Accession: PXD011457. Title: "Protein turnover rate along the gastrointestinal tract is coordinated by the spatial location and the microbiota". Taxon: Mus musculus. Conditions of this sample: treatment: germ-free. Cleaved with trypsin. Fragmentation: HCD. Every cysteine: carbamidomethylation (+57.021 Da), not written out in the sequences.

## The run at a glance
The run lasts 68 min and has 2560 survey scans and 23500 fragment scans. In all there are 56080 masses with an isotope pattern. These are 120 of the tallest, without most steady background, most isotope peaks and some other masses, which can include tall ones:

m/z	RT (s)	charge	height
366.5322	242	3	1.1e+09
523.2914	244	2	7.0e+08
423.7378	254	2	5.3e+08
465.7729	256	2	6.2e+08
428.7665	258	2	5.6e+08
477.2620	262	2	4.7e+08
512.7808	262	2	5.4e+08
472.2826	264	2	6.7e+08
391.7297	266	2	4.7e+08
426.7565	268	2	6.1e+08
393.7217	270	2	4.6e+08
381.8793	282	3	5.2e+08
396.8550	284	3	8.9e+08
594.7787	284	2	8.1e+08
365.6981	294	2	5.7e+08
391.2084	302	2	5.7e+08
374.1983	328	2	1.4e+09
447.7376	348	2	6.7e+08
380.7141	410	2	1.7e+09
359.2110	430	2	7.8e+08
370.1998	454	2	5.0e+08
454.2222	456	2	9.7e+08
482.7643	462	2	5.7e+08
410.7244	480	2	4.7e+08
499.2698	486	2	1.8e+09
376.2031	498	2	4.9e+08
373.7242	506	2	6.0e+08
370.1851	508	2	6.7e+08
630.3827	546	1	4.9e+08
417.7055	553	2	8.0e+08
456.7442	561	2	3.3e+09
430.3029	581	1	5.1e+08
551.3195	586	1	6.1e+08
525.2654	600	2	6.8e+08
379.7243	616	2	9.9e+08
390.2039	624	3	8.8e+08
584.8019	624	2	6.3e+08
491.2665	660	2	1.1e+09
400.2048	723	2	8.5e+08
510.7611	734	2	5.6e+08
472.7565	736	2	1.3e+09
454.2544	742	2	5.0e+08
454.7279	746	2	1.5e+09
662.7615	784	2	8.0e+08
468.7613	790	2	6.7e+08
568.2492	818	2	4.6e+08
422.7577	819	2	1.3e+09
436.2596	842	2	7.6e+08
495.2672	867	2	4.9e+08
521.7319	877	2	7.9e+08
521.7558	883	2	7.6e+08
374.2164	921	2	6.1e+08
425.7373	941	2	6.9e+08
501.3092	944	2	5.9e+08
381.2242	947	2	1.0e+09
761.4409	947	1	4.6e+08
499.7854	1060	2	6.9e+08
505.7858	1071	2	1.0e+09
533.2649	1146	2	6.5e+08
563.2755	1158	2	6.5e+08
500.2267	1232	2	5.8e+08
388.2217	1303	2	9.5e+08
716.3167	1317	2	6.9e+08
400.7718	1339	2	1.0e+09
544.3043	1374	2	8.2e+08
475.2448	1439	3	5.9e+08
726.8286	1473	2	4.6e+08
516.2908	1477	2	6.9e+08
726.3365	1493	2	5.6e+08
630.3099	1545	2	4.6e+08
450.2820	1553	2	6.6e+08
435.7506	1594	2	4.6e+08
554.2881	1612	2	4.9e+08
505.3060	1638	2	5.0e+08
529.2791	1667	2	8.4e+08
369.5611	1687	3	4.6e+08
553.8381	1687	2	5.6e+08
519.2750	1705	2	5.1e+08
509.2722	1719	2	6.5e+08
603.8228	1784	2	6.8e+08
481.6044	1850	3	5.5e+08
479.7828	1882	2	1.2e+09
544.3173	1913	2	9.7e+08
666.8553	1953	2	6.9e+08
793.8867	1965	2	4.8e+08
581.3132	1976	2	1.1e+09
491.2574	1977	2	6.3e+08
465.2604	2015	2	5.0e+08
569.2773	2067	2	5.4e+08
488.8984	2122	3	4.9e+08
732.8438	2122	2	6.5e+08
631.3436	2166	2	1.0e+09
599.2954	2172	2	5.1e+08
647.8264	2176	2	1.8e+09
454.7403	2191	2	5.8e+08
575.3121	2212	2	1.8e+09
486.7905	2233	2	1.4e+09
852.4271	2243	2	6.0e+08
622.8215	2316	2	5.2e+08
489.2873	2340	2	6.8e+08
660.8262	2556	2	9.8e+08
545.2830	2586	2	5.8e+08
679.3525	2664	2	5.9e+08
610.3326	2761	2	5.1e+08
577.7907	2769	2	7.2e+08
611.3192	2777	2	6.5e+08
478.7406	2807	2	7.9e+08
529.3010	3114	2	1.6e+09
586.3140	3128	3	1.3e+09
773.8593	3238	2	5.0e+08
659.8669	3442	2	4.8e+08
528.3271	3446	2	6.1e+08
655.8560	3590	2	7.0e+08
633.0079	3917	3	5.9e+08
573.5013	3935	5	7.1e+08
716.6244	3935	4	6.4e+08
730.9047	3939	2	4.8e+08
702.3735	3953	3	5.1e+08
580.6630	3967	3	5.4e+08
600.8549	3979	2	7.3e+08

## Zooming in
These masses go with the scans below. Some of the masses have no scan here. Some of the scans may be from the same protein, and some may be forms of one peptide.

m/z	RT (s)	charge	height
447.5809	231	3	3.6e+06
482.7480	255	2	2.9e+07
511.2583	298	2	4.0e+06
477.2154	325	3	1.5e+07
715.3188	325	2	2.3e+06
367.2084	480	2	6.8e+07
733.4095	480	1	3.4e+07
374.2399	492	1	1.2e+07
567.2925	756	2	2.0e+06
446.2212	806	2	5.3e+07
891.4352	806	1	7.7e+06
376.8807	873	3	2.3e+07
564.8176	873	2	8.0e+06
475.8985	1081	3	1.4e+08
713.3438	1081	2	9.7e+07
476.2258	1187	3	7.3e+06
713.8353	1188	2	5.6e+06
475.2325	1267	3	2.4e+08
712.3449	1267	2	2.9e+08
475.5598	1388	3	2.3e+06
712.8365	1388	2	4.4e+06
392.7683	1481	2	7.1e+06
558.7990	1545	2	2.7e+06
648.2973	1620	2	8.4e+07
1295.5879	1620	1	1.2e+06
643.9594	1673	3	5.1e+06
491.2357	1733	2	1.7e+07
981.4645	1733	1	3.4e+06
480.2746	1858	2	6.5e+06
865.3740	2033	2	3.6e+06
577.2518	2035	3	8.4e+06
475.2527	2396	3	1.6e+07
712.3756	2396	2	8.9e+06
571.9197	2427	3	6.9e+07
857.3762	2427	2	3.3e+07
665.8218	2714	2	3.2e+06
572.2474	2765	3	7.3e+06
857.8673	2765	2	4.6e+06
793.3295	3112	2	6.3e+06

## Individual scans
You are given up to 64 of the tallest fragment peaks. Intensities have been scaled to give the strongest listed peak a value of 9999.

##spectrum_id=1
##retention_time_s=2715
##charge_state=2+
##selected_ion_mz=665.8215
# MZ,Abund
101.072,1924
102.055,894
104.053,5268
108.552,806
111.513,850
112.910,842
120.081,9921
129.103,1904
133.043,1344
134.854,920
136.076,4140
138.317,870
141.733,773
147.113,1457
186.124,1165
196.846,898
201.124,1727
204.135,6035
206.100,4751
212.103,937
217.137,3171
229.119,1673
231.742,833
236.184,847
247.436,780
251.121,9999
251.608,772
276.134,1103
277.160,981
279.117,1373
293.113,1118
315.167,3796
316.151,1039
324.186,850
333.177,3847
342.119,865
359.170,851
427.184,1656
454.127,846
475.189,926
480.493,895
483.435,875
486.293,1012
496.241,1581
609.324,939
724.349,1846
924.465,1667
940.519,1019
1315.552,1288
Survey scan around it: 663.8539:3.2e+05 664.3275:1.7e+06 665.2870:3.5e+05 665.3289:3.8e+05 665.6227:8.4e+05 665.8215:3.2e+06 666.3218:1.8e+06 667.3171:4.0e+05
Assignment: MFQTVDLYEGK [99%]
Marked peaks:
101.072,imm. Q
102.055,imm. E
104.053,imm. M
120.081,imm. F
129.103,y1-H2O
136.076,imm. Y
147.113,y1
186.124,y2-H2O
201.124,TV internal
204.135,y2
229.119,DL internal
251.121,a2
276.134,FQ internal
279.117,b2
293.113,YE internal
315.167,y3-H2O
316.151,y3-NH3
333.177,y3
496.241,y4
609.324,y5
724.349,y6
924.465,y8

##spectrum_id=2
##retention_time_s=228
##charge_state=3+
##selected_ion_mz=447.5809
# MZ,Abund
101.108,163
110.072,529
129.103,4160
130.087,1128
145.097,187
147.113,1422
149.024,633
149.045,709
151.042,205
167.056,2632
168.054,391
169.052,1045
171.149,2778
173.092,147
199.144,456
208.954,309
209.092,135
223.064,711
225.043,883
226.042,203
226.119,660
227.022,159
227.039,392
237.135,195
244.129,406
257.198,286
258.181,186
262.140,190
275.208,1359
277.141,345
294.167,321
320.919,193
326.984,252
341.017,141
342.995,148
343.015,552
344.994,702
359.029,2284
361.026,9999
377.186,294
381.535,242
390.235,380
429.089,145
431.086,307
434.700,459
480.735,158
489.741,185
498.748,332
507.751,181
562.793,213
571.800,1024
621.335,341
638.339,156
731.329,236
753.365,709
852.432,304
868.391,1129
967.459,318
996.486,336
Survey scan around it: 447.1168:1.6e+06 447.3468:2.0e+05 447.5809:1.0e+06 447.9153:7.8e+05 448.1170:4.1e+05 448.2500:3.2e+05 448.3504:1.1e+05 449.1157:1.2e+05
Assignment: VVHRTATADDKK [90%]
Marked peaks:
101.108,imm. K
110.072,imm. H
129.103,y1-H2O
130.087,y1-NH3
147.113,y1
171.149,a2
199.144,b2
244.129,y4-H2O(2+)
257.198,y2-H2O
258.181,y2-NH3
275.208,y2
381.535,y10(3+)
390.235,y3
562.793,y10-H2O(2+)
571.800,y10(2+)
621.335,y11(2+)

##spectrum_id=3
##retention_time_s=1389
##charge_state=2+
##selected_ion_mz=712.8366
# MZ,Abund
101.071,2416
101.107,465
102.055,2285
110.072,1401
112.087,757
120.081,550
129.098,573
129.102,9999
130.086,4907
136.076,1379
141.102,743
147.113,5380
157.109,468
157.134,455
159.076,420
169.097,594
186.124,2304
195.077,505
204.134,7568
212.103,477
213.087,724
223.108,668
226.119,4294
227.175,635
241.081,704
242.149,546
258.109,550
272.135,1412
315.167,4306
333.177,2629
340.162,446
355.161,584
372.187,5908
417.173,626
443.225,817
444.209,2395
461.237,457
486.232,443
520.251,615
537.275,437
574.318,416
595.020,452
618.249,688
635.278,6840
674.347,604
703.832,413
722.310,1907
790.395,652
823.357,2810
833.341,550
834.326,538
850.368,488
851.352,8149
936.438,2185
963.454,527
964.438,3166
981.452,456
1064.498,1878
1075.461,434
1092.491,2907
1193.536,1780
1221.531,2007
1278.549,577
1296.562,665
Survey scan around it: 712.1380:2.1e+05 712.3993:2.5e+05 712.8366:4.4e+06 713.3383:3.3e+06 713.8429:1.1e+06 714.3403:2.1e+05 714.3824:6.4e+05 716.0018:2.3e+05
Assignment: RDFTDSQ[Deamidated]LQEGK [99%]
Marked peaks:
101.071,imm. Q
101.107,imm. K
102.055,imm. E
112.087,imm. R-NH3
120.081,imm. F
129.102,y1-H2O
130.086,y1-NH3
147.113,y1
186.124,y2-H2O
204.134,y2
242.149,LQ internal
258.109,QE internal
272.135,b2
315.167,y3-H2O
333.177,y3
417.173,b7-H2O(2+)
443.225,y4-H2O
444.209,y4-NH3
461.237,y4
520.251,b4
574.318,y5
618.249,b5-NH3
635.278,b5
703.832,prec-H2O(2+)
722.310,b6
790.395,y7
823.357,a7
833.341,b7-H2O
834.326,b7-NH3
851.352,b7
936.438,a8
964.438,b8
1064.498,a9
1075.461,b9-NH3
1092.491,b9
1193.536,a10
1221.531,b10
1278.549,b11

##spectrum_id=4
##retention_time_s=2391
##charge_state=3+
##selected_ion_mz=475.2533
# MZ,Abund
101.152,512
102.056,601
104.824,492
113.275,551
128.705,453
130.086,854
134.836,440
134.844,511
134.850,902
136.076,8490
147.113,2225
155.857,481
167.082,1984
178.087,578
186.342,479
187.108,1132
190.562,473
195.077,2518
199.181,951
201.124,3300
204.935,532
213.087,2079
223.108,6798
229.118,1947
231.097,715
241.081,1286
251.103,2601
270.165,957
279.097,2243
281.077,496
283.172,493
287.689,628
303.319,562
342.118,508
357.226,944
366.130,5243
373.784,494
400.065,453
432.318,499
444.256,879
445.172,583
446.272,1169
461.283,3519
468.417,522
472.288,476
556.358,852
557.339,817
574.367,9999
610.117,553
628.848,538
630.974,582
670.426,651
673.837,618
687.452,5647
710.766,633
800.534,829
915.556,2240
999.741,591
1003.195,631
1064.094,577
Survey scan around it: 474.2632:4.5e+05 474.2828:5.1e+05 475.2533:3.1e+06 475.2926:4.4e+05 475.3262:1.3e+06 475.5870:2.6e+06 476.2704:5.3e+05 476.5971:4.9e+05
Assignment: EESYDLILSRAK [99%]
Marked peaks:
102.056,a1
130.086,y1-NH3
136.076,imm. Y
147.113,y1
201.124,y2-NH3
223.108,SY-CO internal
229.118,DL internal
231.097,a2
241.081,b2-H2O
251.103,SY internal
279.097,YD internal
287.689,y5(2+)
357.226,y3-NH3
366.130,SYD internal
444.256,y4-NH3
461.283,y4
556.358,y5-H2O
557.339,y5-NH3
574.367,y5
670.426,y6-NH3
687.452,y6
800.534,y7
915.556,y8

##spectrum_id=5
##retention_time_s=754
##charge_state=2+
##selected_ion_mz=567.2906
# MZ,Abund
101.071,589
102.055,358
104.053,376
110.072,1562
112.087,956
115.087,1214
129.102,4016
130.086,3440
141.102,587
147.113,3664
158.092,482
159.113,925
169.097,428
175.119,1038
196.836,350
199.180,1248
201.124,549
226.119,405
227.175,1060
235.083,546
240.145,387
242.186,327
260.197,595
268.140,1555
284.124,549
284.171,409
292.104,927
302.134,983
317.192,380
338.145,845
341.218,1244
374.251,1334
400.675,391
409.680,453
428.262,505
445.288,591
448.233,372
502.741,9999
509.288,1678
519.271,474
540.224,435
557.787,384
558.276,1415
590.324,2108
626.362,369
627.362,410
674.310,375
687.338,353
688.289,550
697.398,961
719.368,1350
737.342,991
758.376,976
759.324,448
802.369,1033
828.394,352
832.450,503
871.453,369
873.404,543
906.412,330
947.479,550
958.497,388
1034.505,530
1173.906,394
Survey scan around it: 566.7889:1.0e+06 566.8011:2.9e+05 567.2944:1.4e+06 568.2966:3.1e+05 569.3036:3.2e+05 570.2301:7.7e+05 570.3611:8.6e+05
Assignment: VSDLESEARK [90%]
Marked peaks:
102.055,imm. E
112.087,imm. R-NH3
129.102,y1-H2O
130.086,y1-NH3
147.113,y1
159.113,a2
169.097,b2-H2O
284.124,b3-H2O
302.134,b3
374.251,y3
590.324,y5
719.368,y6
832.450,y7
947.479,y8
1034.505,y9

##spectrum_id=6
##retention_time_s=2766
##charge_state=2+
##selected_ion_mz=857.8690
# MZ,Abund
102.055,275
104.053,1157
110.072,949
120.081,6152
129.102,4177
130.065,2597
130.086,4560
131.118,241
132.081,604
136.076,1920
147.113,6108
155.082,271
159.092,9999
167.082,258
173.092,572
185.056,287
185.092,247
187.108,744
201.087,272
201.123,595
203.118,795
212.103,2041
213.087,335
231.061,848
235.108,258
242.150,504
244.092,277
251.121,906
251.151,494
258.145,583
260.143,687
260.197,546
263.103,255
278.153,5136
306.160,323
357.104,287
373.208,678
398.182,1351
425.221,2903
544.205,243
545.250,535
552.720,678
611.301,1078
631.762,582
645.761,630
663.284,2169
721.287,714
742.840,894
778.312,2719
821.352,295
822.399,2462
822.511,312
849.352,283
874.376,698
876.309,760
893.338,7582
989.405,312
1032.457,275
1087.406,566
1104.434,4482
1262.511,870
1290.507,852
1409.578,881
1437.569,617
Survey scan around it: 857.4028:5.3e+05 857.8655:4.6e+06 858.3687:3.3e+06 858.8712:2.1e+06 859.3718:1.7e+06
Assignment: N[Deamidated]DGNYRGDPNWFMK [98%]
Marked peaks:
104.053,imm. M
120.081,imm. F
129.102,y1-H2O
130.086,y1-NH3
136.076,imm. Y
147.113,y1
159.092,imm. W
185.092,DP-CO internal
212.103,PN internal
213.087,DP internal
231.061,b2
260.143,y2-H2O
278.153,y2
398.182,PNW internal
425.221,y3
544.205,b10-NH3(2+)
545.250,PNWF internal
552.720,b10(2+)
611.301,y4
645.761,b11(2+)
721.287,b6
742.840,y12(2+)
778.312,b7
822.399,y6
849.352,prec-NH3(2+)
876.309,b8-NH3
893.338,b8
1087.406,b10-NH3
1104.434,b10
1262.511,a11
1290.507,b11
1409.578,a12
1437.569,b12

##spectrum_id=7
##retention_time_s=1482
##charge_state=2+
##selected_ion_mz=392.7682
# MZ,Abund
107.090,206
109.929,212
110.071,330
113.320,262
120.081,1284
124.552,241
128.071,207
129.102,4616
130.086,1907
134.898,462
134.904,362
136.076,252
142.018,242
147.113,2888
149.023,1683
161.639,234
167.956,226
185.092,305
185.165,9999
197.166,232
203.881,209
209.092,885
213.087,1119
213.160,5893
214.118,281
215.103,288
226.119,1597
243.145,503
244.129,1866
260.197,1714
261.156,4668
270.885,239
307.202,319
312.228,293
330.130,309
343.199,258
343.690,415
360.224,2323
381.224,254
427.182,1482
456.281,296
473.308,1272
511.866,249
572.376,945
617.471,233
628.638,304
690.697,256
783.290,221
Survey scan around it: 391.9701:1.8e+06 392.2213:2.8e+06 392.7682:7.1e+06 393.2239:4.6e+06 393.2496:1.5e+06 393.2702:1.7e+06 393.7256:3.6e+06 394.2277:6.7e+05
Assignment: VIVLVNK [85%]
Marked peaks:
129.102,y1-H2O
130.086,y1-NH3
147.113,y1
185.165,a2
213.160,b2
214.118,VN internal
243.145,y2-H2O
244.129,y2-NH3
261.156,y2
312.228,b3
343.199,y3-NH3
360.224,y3
456.281,y4-NH3
473.308,y4
572.376,y5

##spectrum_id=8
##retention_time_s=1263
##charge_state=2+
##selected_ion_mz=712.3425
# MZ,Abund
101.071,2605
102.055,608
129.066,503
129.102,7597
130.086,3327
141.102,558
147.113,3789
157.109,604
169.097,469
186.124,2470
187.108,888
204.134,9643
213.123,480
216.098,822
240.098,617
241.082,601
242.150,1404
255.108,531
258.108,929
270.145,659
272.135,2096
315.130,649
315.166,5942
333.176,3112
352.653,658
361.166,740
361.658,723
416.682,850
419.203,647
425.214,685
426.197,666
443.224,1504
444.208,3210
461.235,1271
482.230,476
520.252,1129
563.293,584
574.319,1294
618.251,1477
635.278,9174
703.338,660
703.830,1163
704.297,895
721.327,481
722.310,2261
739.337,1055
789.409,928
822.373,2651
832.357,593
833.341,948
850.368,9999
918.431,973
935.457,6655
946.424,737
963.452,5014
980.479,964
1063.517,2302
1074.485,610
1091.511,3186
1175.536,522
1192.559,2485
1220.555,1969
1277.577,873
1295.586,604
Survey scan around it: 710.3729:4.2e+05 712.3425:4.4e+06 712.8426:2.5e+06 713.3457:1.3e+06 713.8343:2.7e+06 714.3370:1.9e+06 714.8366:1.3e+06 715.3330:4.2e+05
Against scan 3, the neutral mass is about 0.99 Da lighter. The peaks in common include scan 3's b4, b5, b6, y1, y2, y3, y4 and y5. Moved by the same mass: scan 3's b7 to 850.368, b8 to 963.452, b9 to 1091.511, b10 to 1220.555, b11 to 1277.577.
Assignment: RDFTDSQLQEGK [99%]
Marked peaks:
101.071,imm. Q
102.055,imm. E
129.102,y1-H2O
130.086,y1-NH3
147.113,y1
186.124,y2-H2O
187.108,y2-NH3
204.134,y2
216.098,SQ internal
240.098,QE-H2O internal
242.150,QL internal
255.108,b2-NH3
258.108,QE internal
272.135,b2
315.130,QEG internal
315.166,y3-H2O
333.176,y3
352.653,b6-H2O(2+)
361.658,b6(2+)
416.682,b7-H2O(2+)
419.203,b3
443.224,y4-H2O
444.208,y4-NH3
461.235,y4
482.230,b8(2+)
520.252,b4
574.319,y5
618.251,b5-NH3
635.278,b5
703.338,prec-H2O(2+)
703.830,prec-NH3(2+)
704.297,b6-H2O
722.310,b6
789.409,y7
822.373,a7
832.357,b7-H2O
833.341,b7-NH3
850.368,b7
935.457,a8
946.424,b8-NH3
963.452,b8
1063.517,a9
1074.485,b9-NH3
1091.511,b9
1192.559,a10
1220.555,b10
1277.577,b11

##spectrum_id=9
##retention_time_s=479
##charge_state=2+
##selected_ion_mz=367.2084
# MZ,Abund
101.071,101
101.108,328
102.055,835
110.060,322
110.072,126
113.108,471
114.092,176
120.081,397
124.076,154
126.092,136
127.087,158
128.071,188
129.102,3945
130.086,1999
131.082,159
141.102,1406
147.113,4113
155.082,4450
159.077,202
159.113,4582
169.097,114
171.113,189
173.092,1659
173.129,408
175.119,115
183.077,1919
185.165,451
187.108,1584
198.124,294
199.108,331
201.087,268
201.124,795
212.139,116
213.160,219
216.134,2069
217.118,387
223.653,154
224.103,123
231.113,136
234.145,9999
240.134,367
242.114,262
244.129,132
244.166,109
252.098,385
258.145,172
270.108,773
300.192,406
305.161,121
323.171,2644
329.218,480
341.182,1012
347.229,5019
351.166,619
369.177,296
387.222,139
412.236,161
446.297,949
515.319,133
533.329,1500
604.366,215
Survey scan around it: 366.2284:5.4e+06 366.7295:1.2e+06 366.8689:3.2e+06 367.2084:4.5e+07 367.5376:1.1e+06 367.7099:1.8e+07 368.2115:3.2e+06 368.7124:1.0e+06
Assignment: EASVISK [99%]
Marked peaks:
101.108,imm. K
102.055,a1
129.102,y1-H2O
130.086,y1-NH3
131.082,AS-CO internal
147.113,y1
159.077,AS internal
159.113,SV-CO internal
169.097,SV-H2O internal
173.092,a2
173.129,IS-CO internal
183.077,b2-H2O
185.165,VI-CO internal
187.108,SV internal
201.087,b2
201.124,IS internal
213.160,VI internal
216.134,y2-H2O
217.118,y2-NH3
223.653,y4(2+)
234.145,y2
240.134,ASV-H2O internal
258.145,ASV internal
270.108,b3-H2O
300.192,SVI internal
329.218,y3-H2O
347.229,y3
369.177,b4-H2O
387.222,SVIS internal
446.297,y4
515.319,y5-H2O
533.329,y5
604.366,y6

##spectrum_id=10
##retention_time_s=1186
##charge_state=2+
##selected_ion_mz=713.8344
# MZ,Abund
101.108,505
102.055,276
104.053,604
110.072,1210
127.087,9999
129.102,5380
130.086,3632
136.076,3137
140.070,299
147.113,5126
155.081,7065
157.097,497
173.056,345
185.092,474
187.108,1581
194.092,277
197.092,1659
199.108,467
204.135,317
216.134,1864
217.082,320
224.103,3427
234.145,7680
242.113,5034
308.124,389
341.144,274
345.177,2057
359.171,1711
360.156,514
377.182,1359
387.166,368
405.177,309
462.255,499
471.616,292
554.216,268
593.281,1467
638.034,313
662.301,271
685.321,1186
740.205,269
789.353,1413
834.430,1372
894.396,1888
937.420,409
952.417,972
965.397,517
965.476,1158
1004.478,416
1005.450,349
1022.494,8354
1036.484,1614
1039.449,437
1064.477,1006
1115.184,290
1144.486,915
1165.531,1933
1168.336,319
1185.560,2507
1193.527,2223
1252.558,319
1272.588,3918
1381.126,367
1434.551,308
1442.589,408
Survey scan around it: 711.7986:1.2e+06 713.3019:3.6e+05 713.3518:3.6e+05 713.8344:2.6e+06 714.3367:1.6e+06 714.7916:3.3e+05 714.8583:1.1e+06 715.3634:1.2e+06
Assignment: GPSYGMSREVQ[Deamidated]SK [99%]
Marked peaks:
101.108,imm. K
102.055,imm. E
104.053,imm. M
127.087,a2
129.102,y1-H2O
130.086,y1-NH3
136.076,imm. Y
147.113,y1
155.081,b2
157.097,PS-CO internal
185.092,PS internal
216.134,y2-H2O
217.082,Q[Deamidated]S internal
224.103,b3-H2O
234.145,y2
242.113,b3
308.124,SYG internal
345.177,y3-H2O
377.182,a4
387.166,b4-H2O
405.177,b4
462.255,y4
593.281,y10(2+)
685.321,y12(2+)
834.430,y7
965.476,y8
1004.478,y9-H2O
1022.494,y9
1036.484,a10
1064.477,b10
1165.531,a11
1185.560,y10
1193.527,b11
1272.588,y11

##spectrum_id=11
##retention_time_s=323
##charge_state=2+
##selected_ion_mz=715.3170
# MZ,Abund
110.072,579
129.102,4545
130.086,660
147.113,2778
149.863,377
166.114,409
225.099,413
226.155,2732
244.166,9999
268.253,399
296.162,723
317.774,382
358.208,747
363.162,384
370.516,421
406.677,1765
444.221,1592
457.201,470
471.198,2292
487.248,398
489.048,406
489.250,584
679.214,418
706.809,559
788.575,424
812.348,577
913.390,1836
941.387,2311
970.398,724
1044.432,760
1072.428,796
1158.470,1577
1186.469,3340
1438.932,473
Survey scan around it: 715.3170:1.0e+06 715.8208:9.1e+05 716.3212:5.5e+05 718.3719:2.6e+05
Assignment: SEARHCAEMNPK [99%]
Marked peaks:
110.072,imm. H
129.102,y1-H2O
130.086,y1-NH3
147.113,y1
226.155,y2-H2O
244.166,y2
358.208,y3
406.677,b7(2+)
444.221,b4
471.198,b8(2+)
489.250,y4
706.809,prec-NH3(2+)
812.348,b7
913.390,a8
941.387,b8
1044.432,a9
1072.428,b9
1186.469,b10

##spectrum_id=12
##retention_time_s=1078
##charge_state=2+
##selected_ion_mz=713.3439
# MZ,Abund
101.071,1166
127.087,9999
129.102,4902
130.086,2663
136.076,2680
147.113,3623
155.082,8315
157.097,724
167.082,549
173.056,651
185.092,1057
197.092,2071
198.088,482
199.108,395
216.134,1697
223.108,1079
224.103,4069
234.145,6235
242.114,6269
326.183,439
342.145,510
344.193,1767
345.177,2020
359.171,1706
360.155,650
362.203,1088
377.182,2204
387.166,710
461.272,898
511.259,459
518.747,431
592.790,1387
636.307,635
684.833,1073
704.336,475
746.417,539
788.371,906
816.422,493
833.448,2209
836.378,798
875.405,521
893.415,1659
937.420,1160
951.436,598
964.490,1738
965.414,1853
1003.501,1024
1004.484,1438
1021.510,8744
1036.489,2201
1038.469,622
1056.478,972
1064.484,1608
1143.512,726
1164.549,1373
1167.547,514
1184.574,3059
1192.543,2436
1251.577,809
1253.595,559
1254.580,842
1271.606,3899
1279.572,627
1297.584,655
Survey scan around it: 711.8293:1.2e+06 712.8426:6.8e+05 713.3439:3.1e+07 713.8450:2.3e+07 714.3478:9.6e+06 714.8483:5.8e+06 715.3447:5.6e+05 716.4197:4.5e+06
Compared with scan 10, this peptide measures about 0.98 Da lighter. Shared peaks include that scan's b2, b3, b10, y1 and y2. Shifted by that mass: scan 10's b11 to 1192.543, y4 to 461.272, y7 to 833.448, y8 to 964.490, y9 to 1021.510.
Assignment: GPSYGMSREVQSK [99%]
Marked peaks:
101.071,imm. Q
127.087,a2
129.102,y1-H2O
130.086,y1-NH3
136.076,imm. Y
147.113,y1
155.082,b2
157.097,PS-CO internal
167.082,PS-H2O internal
185.092,PS internal
216.134,y2-H2O
224.103,b3-H2O
234.145,y2
242.114,b3
344.193,y3-H2O
345.177,y3-NH3
362.203,y3
387.166,b4-H2O
461.272,y4
511.259,y9(2+)
592.790,y10(2+)
636.307,y11(2+)
684.833,y12(2+)
704.336,prec-H2O(2+)
746.417,y6
816.422,y7-NH3
833.448,y7
836.378,b8
937.420,a9
964.490,y8
965.414,b9
1003.501,y9-H2O
1004.484,y9-NH3
1021.510,y9
1036.489,a10
1064.484,b10
1164.549,a11
1167.547,y10-NH3
1184.574,y10
1192.543,b11
1251.577,a12
1253.595,y11-H2O
1254.580,y11-NH3
1271.606,y11
1279.572,b12

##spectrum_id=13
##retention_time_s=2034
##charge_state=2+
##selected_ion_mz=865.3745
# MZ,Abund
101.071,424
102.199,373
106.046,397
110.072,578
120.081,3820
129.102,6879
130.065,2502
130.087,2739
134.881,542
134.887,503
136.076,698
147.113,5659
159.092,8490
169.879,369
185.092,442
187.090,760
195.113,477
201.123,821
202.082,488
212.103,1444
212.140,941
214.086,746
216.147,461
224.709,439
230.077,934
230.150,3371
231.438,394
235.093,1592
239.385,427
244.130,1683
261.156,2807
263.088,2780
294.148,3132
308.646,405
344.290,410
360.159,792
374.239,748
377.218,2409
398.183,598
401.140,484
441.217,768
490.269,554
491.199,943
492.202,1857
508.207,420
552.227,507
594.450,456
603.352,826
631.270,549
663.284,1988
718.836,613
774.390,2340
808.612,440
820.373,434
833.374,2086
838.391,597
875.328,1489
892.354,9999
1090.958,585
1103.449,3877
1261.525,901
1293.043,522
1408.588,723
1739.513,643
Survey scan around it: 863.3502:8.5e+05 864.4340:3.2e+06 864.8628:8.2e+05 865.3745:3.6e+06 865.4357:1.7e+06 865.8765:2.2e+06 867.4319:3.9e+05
Assignment: NDGNYRGDPNWFM[Oxidation]K [99%]
Marked peaks:
120.081,imm. F
129.102,y1-H2O
130.087,y1-NH3
136.076,imm. Y
147.113,y1
159.092,imm. W
202.082,a2
212.103,PN internal
230.077,b2
230.150,y2-CH4SO
294.148,y2
377.218,y3-CH4SO
398.183,PNW internal
401.140,b4
441.217,y3
552.227,b10(2+)
774.390,y6-CH4SO
833.374,prec-CH4SO(2+)
838.391,y6
875.328,b8-NH3
892.354,b8
1103.449,b10

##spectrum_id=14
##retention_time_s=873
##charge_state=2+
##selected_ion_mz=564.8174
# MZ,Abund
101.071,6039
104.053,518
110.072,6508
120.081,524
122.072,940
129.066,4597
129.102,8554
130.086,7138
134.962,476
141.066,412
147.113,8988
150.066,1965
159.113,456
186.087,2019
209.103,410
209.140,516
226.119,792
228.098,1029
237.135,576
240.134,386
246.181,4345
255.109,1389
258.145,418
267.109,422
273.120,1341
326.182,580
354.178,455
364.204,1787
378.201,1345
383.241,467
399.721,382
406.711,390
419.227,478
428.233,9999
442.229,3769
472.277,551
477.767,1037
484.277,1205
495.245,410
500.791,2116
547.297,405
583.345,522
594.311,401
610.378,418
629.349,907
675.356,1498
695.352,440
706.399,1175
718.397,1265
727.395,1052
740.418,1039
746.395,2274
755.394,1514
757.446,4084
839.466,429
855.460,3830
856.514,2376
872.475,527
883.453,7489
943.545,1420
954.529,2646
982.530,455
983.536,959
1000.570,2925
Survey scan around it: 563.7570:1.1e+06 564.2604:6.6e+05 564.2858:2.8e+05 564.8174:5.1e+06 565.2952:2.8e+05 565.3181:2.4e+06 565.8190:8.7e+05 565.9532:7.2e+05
Assignment: GAGSVFRAHVK [99%]
Marked peaks:
101.071,a2
110.072,imm. H
120.081,imm. F
129.066,b2
129.102,y1-H2O
130.086,y1-NH3
147.113,y1
186.087,b3
209.103,AH internal
209.140,HV-CO internal
237.135,HV internal
246.181,y2
255.109,b4-H2O
273.120,b4
354.178,b5-H2O
383.241,y3
442.229,b9(2+)
472.277,y8(2+)
500.791,y9(2+)
610.378,y5
675.356,b7
718.397,a8
740.418,y6-NH3
746.395,b8
757.446,y6
855.460,a9
856.514,y7
883.453,b9
943.545,y8
954.529,a10
982.530,b10
983.536,y9-NH3
1000.570,y9

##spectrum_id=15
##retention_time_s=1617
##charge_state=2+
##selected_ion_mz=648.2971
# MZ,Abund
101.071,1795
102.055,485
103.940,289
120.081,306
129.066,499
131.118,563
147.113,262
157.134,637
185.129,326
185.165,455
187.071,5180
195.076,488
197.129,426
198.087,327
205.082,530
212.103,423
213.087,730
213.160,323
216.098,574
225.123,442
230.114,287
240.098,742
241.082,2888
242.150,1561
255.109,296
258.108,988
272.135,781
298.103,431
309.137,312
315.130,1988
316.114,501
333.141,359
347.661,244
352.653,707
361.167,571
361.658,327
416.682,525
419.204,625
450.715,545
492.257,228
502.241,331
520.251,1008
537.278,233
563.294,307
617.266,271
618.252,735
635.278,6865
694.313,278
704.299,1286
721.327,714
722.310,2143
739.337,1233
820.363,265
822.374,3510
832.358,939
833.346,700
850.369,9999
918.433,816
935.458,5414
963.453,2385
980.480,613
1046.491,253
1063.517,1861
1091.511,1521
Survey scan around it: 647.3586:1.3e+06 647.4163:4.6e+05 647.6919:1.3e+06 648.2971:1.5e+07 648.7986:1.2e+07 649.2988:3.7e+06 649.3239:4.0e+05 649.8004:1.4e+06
Against scan 8, the neutral mass is about 128.09 Da lighter. Recurring here: scan 8's b3, b4, b5, b6, b6(2+), b7, b8 and b9. Moved by the same mass: scan 8's y3 to 205.082 (y2 here), y4 to 333.141 (y3 here).
Assignment: RDFTDSQLQEG [99%]
Marked peaks:
101.071,imm. Q
102.055,imm. E
120.081,imm. F
187.071,y2-H2O
198.087,SQ-H2O internal
205.082,y2
216.098,SQ internal
230.114,QE-CO internal
240.098,QE-H2O internal
242.150,QL internal
255.109,b2-NH3
258.108,QE internal
272.135,b2
309.137,b5-H2O(2+)
315.130,y3-H2O
316.114,y3-NH3
333.141,y3
352.653,b6-H2O(2+)
361.658,b6(2+)
416.682,b7-H2O(2+)
419.204,b3
492.257,a4
502.241,b4-H2O
520.251,b4
617.266,b5-H2O
618.252,b5-NH3
635.278,b5
694.313,a6
704.299,b6-H2O
722.310,b6
822.374,a7
832.358,b7-H2O
833.346,b7-NH3
850.369,b7
935.458,a8
963.453,b8
1063.517,a9
1091.511,b9

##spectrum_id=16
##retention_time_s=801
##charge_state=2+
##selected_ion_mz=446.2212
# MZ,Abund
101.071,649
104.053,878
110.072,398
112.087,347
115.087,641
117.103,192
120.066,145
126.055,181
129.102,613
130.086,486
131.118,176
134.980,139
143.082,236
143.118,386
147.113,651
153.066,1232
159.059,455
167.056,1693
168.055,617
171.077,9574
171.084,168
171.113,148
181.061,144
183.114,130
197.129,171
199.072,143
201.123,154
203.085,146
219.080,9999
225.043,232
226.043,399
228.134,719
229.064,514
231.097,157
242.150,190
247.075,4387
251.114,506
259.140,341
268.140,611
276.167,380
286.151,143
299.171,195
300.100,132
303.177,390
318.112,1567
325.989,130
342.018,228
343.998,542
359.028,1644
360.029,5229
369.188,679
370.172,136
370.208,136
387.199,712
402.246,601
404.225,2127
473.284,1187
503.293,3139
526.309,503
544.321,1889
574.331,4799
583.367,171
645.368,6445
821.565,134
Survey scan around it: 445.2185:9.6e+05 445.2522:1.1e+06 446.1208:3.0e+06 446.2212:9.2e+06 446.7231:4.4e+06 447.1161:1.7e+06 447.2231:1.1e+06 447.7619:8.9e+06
Assignment: DMAAVQRT [99%]
Marked peaks:
101.071,imm. Q
104.053,imm. M
112.087,imm. R-NH3
115.087,AA-CO internal
120.066,y1
143.082,AA internal
143.118,AV-CO internal
171.113,AV internal
203.085,MA internal
219.080,a2
228.134,VQ internal
229.064,b2-H2O
242.150,AAV internal
247.075,b2
259.140,y2-NH3
276.167,y2
299.171,AVQ internal
300.100,b3-H2O
318.112,b3
370.208,AAVQ internal
387.199,y3-NH3
404.225,y3
503.293,y4
574.331,y5
645.368,y6

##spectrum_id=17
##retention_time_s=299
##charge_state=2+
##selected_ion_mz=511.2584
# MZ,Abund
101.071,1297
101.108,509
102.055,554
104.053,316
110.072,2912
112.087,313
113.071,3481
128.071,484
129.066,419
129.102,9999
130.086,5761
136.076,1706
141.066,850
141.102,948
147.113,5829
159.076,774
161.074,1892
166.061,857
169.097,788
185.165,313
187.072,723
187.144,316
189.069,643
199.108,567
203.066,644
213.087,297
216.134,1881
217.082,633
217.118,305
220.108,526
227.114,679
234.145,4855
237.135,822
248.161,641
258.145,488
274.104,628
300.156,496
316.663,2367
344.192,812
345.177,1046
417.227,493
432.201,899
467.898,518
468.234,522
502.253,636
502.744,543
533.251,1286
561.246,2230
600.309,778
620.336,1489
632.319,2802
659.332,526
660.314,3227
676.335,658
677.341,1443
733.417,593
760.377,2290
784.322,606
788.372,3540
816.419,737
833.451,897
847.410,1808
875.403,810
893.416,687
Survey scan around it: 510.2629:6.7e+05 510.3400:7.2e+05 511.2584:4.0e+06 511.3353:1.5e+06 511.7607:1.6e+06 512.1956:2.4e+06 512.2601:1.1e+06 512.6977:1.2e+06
Compared with scan 12, the neutral mass is about 404.17 Da lighter. Recurring here: scan 12's y1, y2 and y7. Moved by the same mass: scan 12's b8 to 432.201 (b4 here), b9 to 561.246 (b5 here), b10 to 660.314 (b6 here), b11 to 788.372 (b7 here), b12 to 875.403 (b8 here).
Assignment: GMSREVQSK [99%]
Marked peaks:
101.071,imm. Q
101.108,imm. K
102.055,imm. E
104.053,imm. M
112.087,imm. R-NH3
129.102,y1-H2O
130.086,y1-NH3
147.113,y1
161.074,a2
189.069,b2
216.134,y2-H2O
217.118,y2-NH3
234.145,y2
344.192,y3-H2O
345.177,y3-NH3
417.227,y7(2+)
432.201,b4
502.253,prec-H2O(2+)
502.744,prec-NH3(2+)
533.251,a5
561.246,b5
632.319,a6
660.314,b6
760.377,a7
788.372,b7
816.419,y7-NH3
833.451,y7
847.410,a8
875.403,b8

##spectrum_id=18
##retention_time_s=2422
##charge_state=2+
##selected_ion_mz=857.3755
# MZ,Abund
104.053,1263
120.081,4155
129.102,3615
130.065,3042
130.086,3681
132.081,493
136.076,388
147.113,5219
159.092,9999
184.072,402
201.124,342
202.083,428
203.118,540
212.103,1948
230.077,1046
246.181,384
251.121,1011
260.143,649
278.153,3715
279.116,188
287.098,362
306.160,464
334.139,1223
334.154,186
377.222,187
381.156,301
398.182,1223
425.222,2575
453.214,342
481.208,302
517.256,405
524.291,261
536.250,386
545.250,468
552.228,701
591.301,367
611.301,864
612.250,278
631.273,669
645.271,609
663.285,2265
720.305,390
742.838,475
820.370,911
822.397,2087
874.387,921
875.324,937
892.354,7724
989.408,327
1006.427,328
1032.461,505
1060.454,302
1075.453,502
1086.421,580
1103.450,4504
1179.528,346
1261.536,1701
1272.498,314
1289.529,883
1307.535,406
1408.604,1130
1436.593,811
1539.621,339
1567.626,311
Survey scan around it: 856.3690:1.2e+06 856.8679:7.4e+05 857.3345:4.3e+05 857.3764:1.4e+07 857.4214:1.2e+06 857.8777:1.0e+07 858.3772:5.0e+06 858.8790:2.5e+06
Compared with scan 6, this peptide measures about 0.99 Da lighter. Recurring here: that scan's y1, y2, y3, y4, y6 and y12(2+). Moved by the same mass, divided by the ion's charge: that scan's b2 to 230.077, b6 to 720.305, b8 to 892.354, b10 to 1103.450, b10(2+) to 552.228.
Assignment: NDGNYRGDPNWFMK [99%]
Marked peaks:
104.053,imm. M
120.081,imm. F
129.102,y1-H2O
130.086,y1-NH3
136.076,imm. Y
147.113,y1
159.092,imm. W
202.083,a2
212.103,PN internal
230.077,b2
251.121,FM-CO internal
260.143,y2-H2O
278.153,y2
279.116,FM internal
287.098,b3
306.160,WF-CO internal
334.154,WF internal
398.182,PNW internal
425.222,y3
545.250,PNWF internal
552.228,b10(2+)
611.301,y4
645.271,b11(2+)
720.305,b6
742.838,y12(2+)
822.397,y6
875.324,b8-NH3
892.354,b8
989.408,b9
1075.453,a10
1086.421,b10-NH3
1103.450,b10
1261.536,a11
1272.498,b11-NH3
1289.529,b11
1408.604,a12
1436.593,b12
1567.626,b13

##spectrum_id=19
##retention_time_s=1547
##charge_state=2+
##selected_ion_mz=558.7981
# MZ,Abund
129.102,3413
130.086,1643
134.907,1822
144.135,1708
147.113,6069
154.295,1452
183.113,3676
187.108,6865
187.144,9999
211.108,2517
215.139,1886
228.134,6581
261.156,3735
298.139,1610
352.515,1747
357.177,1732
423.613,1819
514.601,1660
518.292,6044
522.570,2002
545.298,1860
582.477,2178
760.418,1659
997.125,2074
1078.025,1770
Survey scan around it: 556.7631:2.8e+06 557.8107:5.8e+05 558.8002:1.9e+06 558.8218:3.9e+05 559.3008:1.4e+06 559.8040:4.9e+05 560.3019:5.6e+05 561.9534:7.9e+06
Assignment: LNEIEGSLNK [99%]
Marked peaks:
129.102,y1-H2O
130.086,y1-NH3
147.113,y1
211.108,b2-NH3
228.134,b2
261.156,y2
357.177,b3
518.292,y5
760.418,y7

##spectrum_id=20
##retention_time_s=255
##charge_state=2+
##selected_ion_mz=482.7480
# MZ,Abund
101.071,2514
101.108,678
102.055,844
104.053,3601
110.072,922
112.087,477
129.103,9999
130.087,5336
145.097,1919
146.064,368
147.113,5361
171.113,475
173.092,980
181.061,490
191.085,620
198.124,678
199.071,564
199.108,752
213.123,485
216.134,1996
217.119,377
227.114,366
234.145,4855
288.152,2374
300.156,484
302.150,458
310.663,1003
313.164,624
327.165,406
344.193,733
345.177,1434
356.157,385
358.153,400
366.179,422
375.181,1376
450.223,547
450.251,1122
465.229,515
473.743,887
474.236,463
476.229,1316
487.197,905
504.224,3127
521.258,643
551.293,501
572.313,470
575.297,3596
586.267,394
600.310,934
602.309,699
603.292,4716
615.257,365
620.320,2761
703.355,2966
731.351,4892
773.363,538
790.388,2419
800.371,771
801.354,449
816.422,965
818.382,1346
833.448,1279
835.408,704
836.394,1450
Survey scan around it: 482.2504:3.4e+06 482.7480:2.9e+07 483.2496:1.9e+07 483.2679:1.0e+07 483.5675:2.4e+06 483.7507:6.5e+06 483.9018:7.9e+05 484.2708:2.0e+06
Relative to scan 17, this peptide measures about 57.02 Da lighter. Recurring here: scan 17's y1, y2 and y7. Shifted by that mass: that scan's b4 to 375.181 (b3 here), b5 to 504.224 (b4 here), b6 to 603.292 (b5 here), b7 to 731.351 (b6 here), b8 to 818.382 (b7 here).
Assignment: MSREVQSK [99%]
Marked peaks:
101.071,imm. Q
101.108,imm. K
102.055,imm. E
104.053,imm. M
112.087,imm. R-NH3
129.103,y1-H2O
130.087,y1-NH3
147.113,y1
191.085,a2
216.134,y2-H2O
217.119,y2-NH3
234.145,y2
302.150,b5(2+)
344.193,y3-H2O
345.177,y3-NH3
358.153,b3-NH3
366.179,b6(2+)
375.181,b3
473.743,prec-H2O(2+)
474.236,prec-NH3(2+)
476.229,a4
487.197,b4-NH3
504.224,b4
575.297,a5
586.267,b5-NH3
603.292,b5
703.355,a6
731.351,b6
790.388,a7
800.371,b7-H2O
801.354,b7-NH3
816.422,y7-NH3
818.382,b7
833.448,y7

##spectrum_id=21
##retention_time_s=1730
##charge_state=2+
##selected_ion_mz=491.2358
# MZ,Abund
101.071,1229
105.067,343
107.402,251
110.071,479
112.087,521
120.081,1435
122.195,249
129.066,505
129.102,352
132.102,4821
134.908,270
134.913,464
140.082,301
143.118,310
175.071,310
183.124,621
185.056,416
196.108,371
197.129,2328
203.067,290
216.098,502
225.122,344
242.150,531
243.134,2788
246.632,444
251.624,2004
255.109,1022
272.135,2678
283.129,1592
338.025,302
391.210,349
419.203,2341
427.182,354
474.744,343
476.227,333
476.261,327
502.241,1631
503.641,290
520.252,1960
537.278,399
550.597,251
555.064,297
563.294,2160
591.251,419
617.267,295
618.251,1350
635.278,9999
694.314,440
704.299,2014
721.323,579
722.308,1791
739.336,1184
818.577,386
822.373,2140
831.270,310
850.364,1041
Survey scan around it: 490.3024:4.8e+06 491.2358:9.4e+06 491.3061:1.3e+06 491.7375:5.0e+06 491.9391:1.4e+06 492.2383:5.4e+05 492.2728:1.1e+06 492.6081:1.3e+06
Against scan 15, the neutral mass is about 314.12 Da lighter. The peaks in common include that scan's b2, b3, b4, b5, b6 and b7.
Assignment: RDFTDSQL [99%]
Marked peaks:
101.071,imm. Q
112.087,imm. R-NH3
120.081,imm. F
132.102,y1
175.071,DS-CO internal
185.056,DS-H2O internal
203.067,DS internal
216.098,SQ internal
242.150,y2-H2O
243.134,y2-NH3
251.624,b4-H2O(2+)
255.109,b2-NH3
272.135,b2
391.210,a3
419.203,b3
502.241,b4-H2O
520.252,b4
617.267,b5-H2O
618.251,b5-NH3
635.278,b5
694.314,a6
704.299,b6-H2O
722.308,b6
822.373,a7
850.364,b7

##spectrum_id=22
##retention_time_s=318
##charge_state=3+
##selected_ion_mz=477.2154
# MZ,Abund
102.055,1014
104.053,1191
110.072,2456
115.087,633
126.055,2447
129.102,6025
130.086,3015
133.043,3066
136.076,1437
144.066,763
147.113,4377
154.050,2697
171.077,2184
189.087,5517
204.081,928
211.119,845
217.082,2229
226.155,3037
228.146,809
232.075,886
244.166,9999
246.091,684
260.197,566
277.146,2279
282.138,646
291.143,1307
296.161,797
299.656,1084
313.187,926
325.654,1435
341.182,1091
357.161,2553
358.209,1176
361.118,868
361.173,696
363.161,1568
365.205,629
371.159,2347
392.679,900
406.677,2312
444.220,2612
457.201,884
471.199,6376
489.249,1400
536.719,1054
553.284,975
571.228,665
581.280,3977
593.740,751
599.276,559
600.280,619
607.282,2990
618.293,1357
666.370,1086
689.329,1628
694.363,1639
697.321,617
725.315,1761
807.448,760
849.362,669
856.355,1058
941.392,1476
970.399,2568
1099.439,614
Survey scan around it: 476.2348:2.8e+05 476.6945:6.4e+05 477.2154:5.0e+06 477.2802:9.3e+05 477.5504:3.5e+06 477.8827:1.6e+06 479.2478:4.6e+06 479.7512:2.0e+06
Same neutral mass as scan 11, at another charge and at about the same time. Recurring here: scan 11's b4, b7(2+), b8, b8(2+), y1, y2, y3 and y4.
Assignment: SEARHCAEMNPK [99%]
Marked peaks:
102.055,imm. E
104.053,imm. M
110.072,imm. H
129.102,y1-H2O
130.086,y1-NH3
133.043,imm. C(cam)
147.113,y1
189.087,a2
204.081,CA-CO internal
217.082,b2
226.155,y2-H2O
228.146,AR internal
232.075,CA internal
244.166,y2
246.091,MN internal
282.138,b5-H2O(2+)
291.143,b5(2+)
341.182,y3-NH3
358.209,y3
361.118,CAE internal
365.205,ARH internal
371.159,b6(2+)
406.677,b7(2+)
444.220,b4
471.199,b8(2+)
489.249,y4
536.719,b9(2+)
553.284,a5
581.280,b5
593.740,b10(2+)
600.280,y5-H2O
607.282,y10(2+)
618.293,y5
689.329,y6
849.362,y7
941.392,b8

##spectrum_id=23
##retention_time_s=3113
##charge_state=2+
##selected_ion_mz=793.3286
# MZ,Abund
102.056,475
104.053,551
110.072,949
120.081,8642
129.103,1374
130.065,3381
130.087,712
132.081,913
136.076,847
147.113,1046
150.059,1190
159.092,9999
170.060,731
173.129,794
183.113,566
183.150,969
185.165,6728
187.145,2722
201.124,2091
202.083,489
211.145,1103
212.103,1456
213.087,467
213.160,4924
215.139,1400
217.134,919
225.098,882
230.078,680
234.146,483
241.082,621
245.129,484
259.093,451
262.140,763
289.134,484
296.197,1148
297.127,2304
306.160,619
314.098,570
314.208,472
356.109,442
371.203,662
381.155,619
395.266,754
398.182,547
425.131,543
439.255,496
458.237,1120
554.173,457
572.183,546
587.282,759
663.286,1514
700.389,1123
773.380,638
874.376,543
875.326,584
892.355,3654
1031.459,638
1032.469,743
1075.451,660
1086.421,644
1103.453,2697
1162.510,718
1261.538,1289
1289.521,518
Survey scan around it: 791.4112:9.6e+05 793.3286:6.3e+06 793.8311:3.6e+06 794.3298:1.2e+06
Compared with scan 18, this peptide measures about 128.09 Da lighter. Recurring here: scan 18's b2, b8, b10 and b11. Shifted by that mass: that scan's y2 to 150.059 (y1 here), y3 to 297.127 (y2 here).
Assignment: NDGNYRGDPNWFM [80%]
Marked peaks:
104.053,imm. M
120.081,imm. F
136.076,imm. Y
150.059,y1
159.092,imm. W
202.083,a2
230.078,b2
297.127,y2
398.182,PNW internal
875.326,b8-NH3
892.355,b8
1075.451,a10
1086.421,b10-NH3
1103.453,b10
1261.538,a11
1289.521,b11

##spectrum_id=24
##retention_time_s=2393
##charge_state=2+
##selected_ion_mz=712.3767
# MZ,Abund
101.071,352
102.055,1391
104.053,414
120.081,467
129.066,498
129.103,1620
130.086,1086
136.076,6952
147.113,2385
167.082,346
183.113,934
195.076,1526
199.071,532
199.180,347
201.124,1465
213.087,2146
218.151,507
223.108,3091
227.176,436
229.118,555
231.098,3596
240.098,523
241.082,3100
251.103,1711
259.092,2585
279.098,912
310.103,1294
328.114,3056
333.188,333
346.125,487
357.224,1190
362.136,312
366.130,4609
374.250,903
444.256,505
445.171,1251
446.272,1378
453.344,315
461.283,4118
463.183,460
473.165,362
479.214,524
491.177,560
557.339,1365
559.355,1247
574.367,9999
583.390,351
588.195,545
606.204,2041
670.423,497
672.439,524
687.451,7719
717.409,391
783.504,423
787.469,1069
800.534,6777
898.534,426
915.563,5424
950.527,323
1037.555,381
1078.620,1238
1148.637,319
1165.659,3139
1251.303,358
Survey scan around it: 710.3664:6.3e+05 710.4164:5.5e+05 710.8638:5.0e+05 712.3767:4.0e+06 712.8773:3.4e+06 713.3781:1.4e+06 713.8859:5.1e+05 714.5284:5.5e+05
The same neutral mass as scan 4, in a different charge state and at about the same time. Recurring here: that scan's y1, y4, y5, y6, y7 and y8.
Assignment: EESYDLILSRAK [99%]
Marked peaks:
102.055,a1
129.103,y1-H2O
130.086,y1-NH3
136.076,imm. Y
147.113,y1
199.180,LI-CO internal
201.124,y2-NH3
218.151,y2
223.108,SY-CO internal
227.176,LI internal
229.118,DL internal
231.098,a2
241.082,b2-H2O
251.103,SY internal
259.092,b2
279.098,YD internal
328.114,b3-H2O
346.125,b3
357.224,y3-NH3
366.130,SYD internal
374.250,y3
444.256,y4-NH3
461.283,y4
479.214,SYDL internal
491.177,b4-H2O
557.339,y5-NH3
574.367,y5
606.204,b5-H2O
670.423,y6-NH3
687.451,y6
783.504,y7-NH3
800.534,y7
898.534,y8-NH3
915.563,y8
1078.620,y9
1148.637,y10-NH3
1165.659,y10

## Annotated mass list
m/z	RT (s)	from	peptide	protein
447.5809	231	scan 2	VVHRTATADDKK	Btf3l4 (or a close relative)
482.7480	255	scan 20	MSREVQSK	Tagln
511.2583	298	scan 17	GMSREVQSK	Tagln
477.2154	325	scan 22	SEARHCAEMNPK	Reg4
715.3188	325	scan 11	SEARHCAEMNPK	Reg4
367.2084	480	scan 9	EASVISK	Reg4
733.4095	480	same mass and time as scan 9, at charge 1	EASVISK	Reg4
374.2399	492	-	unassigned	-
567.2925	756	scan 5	VSDLESEARK	Lamc1
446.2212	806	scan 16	DMAAVQRT	Tagln (or a close relative)
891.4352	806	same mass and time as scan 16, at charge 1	DMAAVQRT	Tagln (or a close relative)
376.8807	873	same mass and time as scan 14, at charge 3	GAGSVFRAHVK	Rpl8
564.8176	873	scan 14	GAGSVFRAHVK	Rpl8
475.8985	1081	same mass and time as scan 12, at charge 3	GPSYGMSREVQSK	Tagln
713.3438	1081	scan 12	GPSYGMSREVQSK	Tagln
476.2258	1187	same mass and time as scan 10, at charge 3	GPSYGMSREVQ[Deamidated]SK	Tagln
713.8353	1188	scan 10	GPSYGMSREVQ[Deamidated]SK	Tagln
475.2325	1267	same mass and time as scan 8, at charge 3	RDFTDSQLQEGK	Tagln
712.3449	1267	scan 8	RDFTDSQLQEGK	Tagln
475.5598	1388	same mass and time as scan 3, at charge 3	RDFTDSQ[Deamidated]LQEGK	Tagln
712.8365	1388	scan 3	RDFTDSQ[Deamidated]LQEGK	Tagln
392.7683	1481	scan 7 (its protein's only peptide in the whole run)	VIVLVNK	Ifih1 (rests on one peptide)
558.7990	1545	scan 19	LNEIEGSLNK	Lamc1
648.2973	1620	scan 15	RDFTDSQLQEG	Tagln
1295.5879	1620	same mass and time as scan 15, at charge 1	RDFTDSQLQEG	Tagln
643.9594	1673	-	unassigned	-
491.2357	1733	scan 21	RDFTDSQL	Tagln
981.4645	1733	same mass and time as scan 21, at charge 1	RDFTDSQL	Tagln
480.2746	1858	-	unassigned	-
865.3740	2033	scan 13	NDGNYRGDPNWFM[Oxidation]K	Tagln
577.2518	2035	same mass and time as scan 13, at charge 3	NDGNYRGDPNWFM[Oxidation]K	Tagln
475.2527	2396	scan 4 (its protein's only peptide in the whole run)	EESYDLILSRAK	Gsta4 (rests on one peptide)
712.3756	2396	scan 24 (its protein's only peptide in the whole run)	EESYDLILSRAK	Gsta4 (rests on one peptide)
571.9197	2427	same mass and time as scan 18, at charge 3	NDGNYRGDPNWFMK	Tagln
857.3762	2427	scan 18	NDGNYRGDPNWFMK	Tagln
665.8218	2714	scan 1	MFQTVDLYEGK	Tagln
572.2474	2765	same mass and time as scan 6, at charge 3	N[Deamidated]DGNYRGDPNWFMK	Tagln
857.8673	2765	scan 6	N[Deamidated]DGNYRGDPNWFMK	Tagln
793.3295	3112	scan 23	NDGNYRGDPNWFM (uncertain)	Tagln, if the peptide is right

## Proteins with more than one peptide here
- Scans 1, 3, 6, 8, 10, 12, 13, 15, 16, 17, 18, 20 and 21: 9 peptides of Transgelin (Tagln, P37804). These scans cover residues 5-17, 111-129, 141-154 and 161-172 of its 201 residues. 1 of the peptides could also come from a close relative. Scan 23 may belong here too.
- Scans 5 and 19: 2 peptides of Laminin subunit gamma-1 (Lamc1, P02468). These scans cover residues 1533-1542 and 1556-1565 of its 1607 residues.
- Scans 9, 11 and 22: 2 peptides of Regenerating islet-derived protein 4 (Reg4, Q9D8G5). These scans cover residues 74-80 and 123-134 of its 157 residues.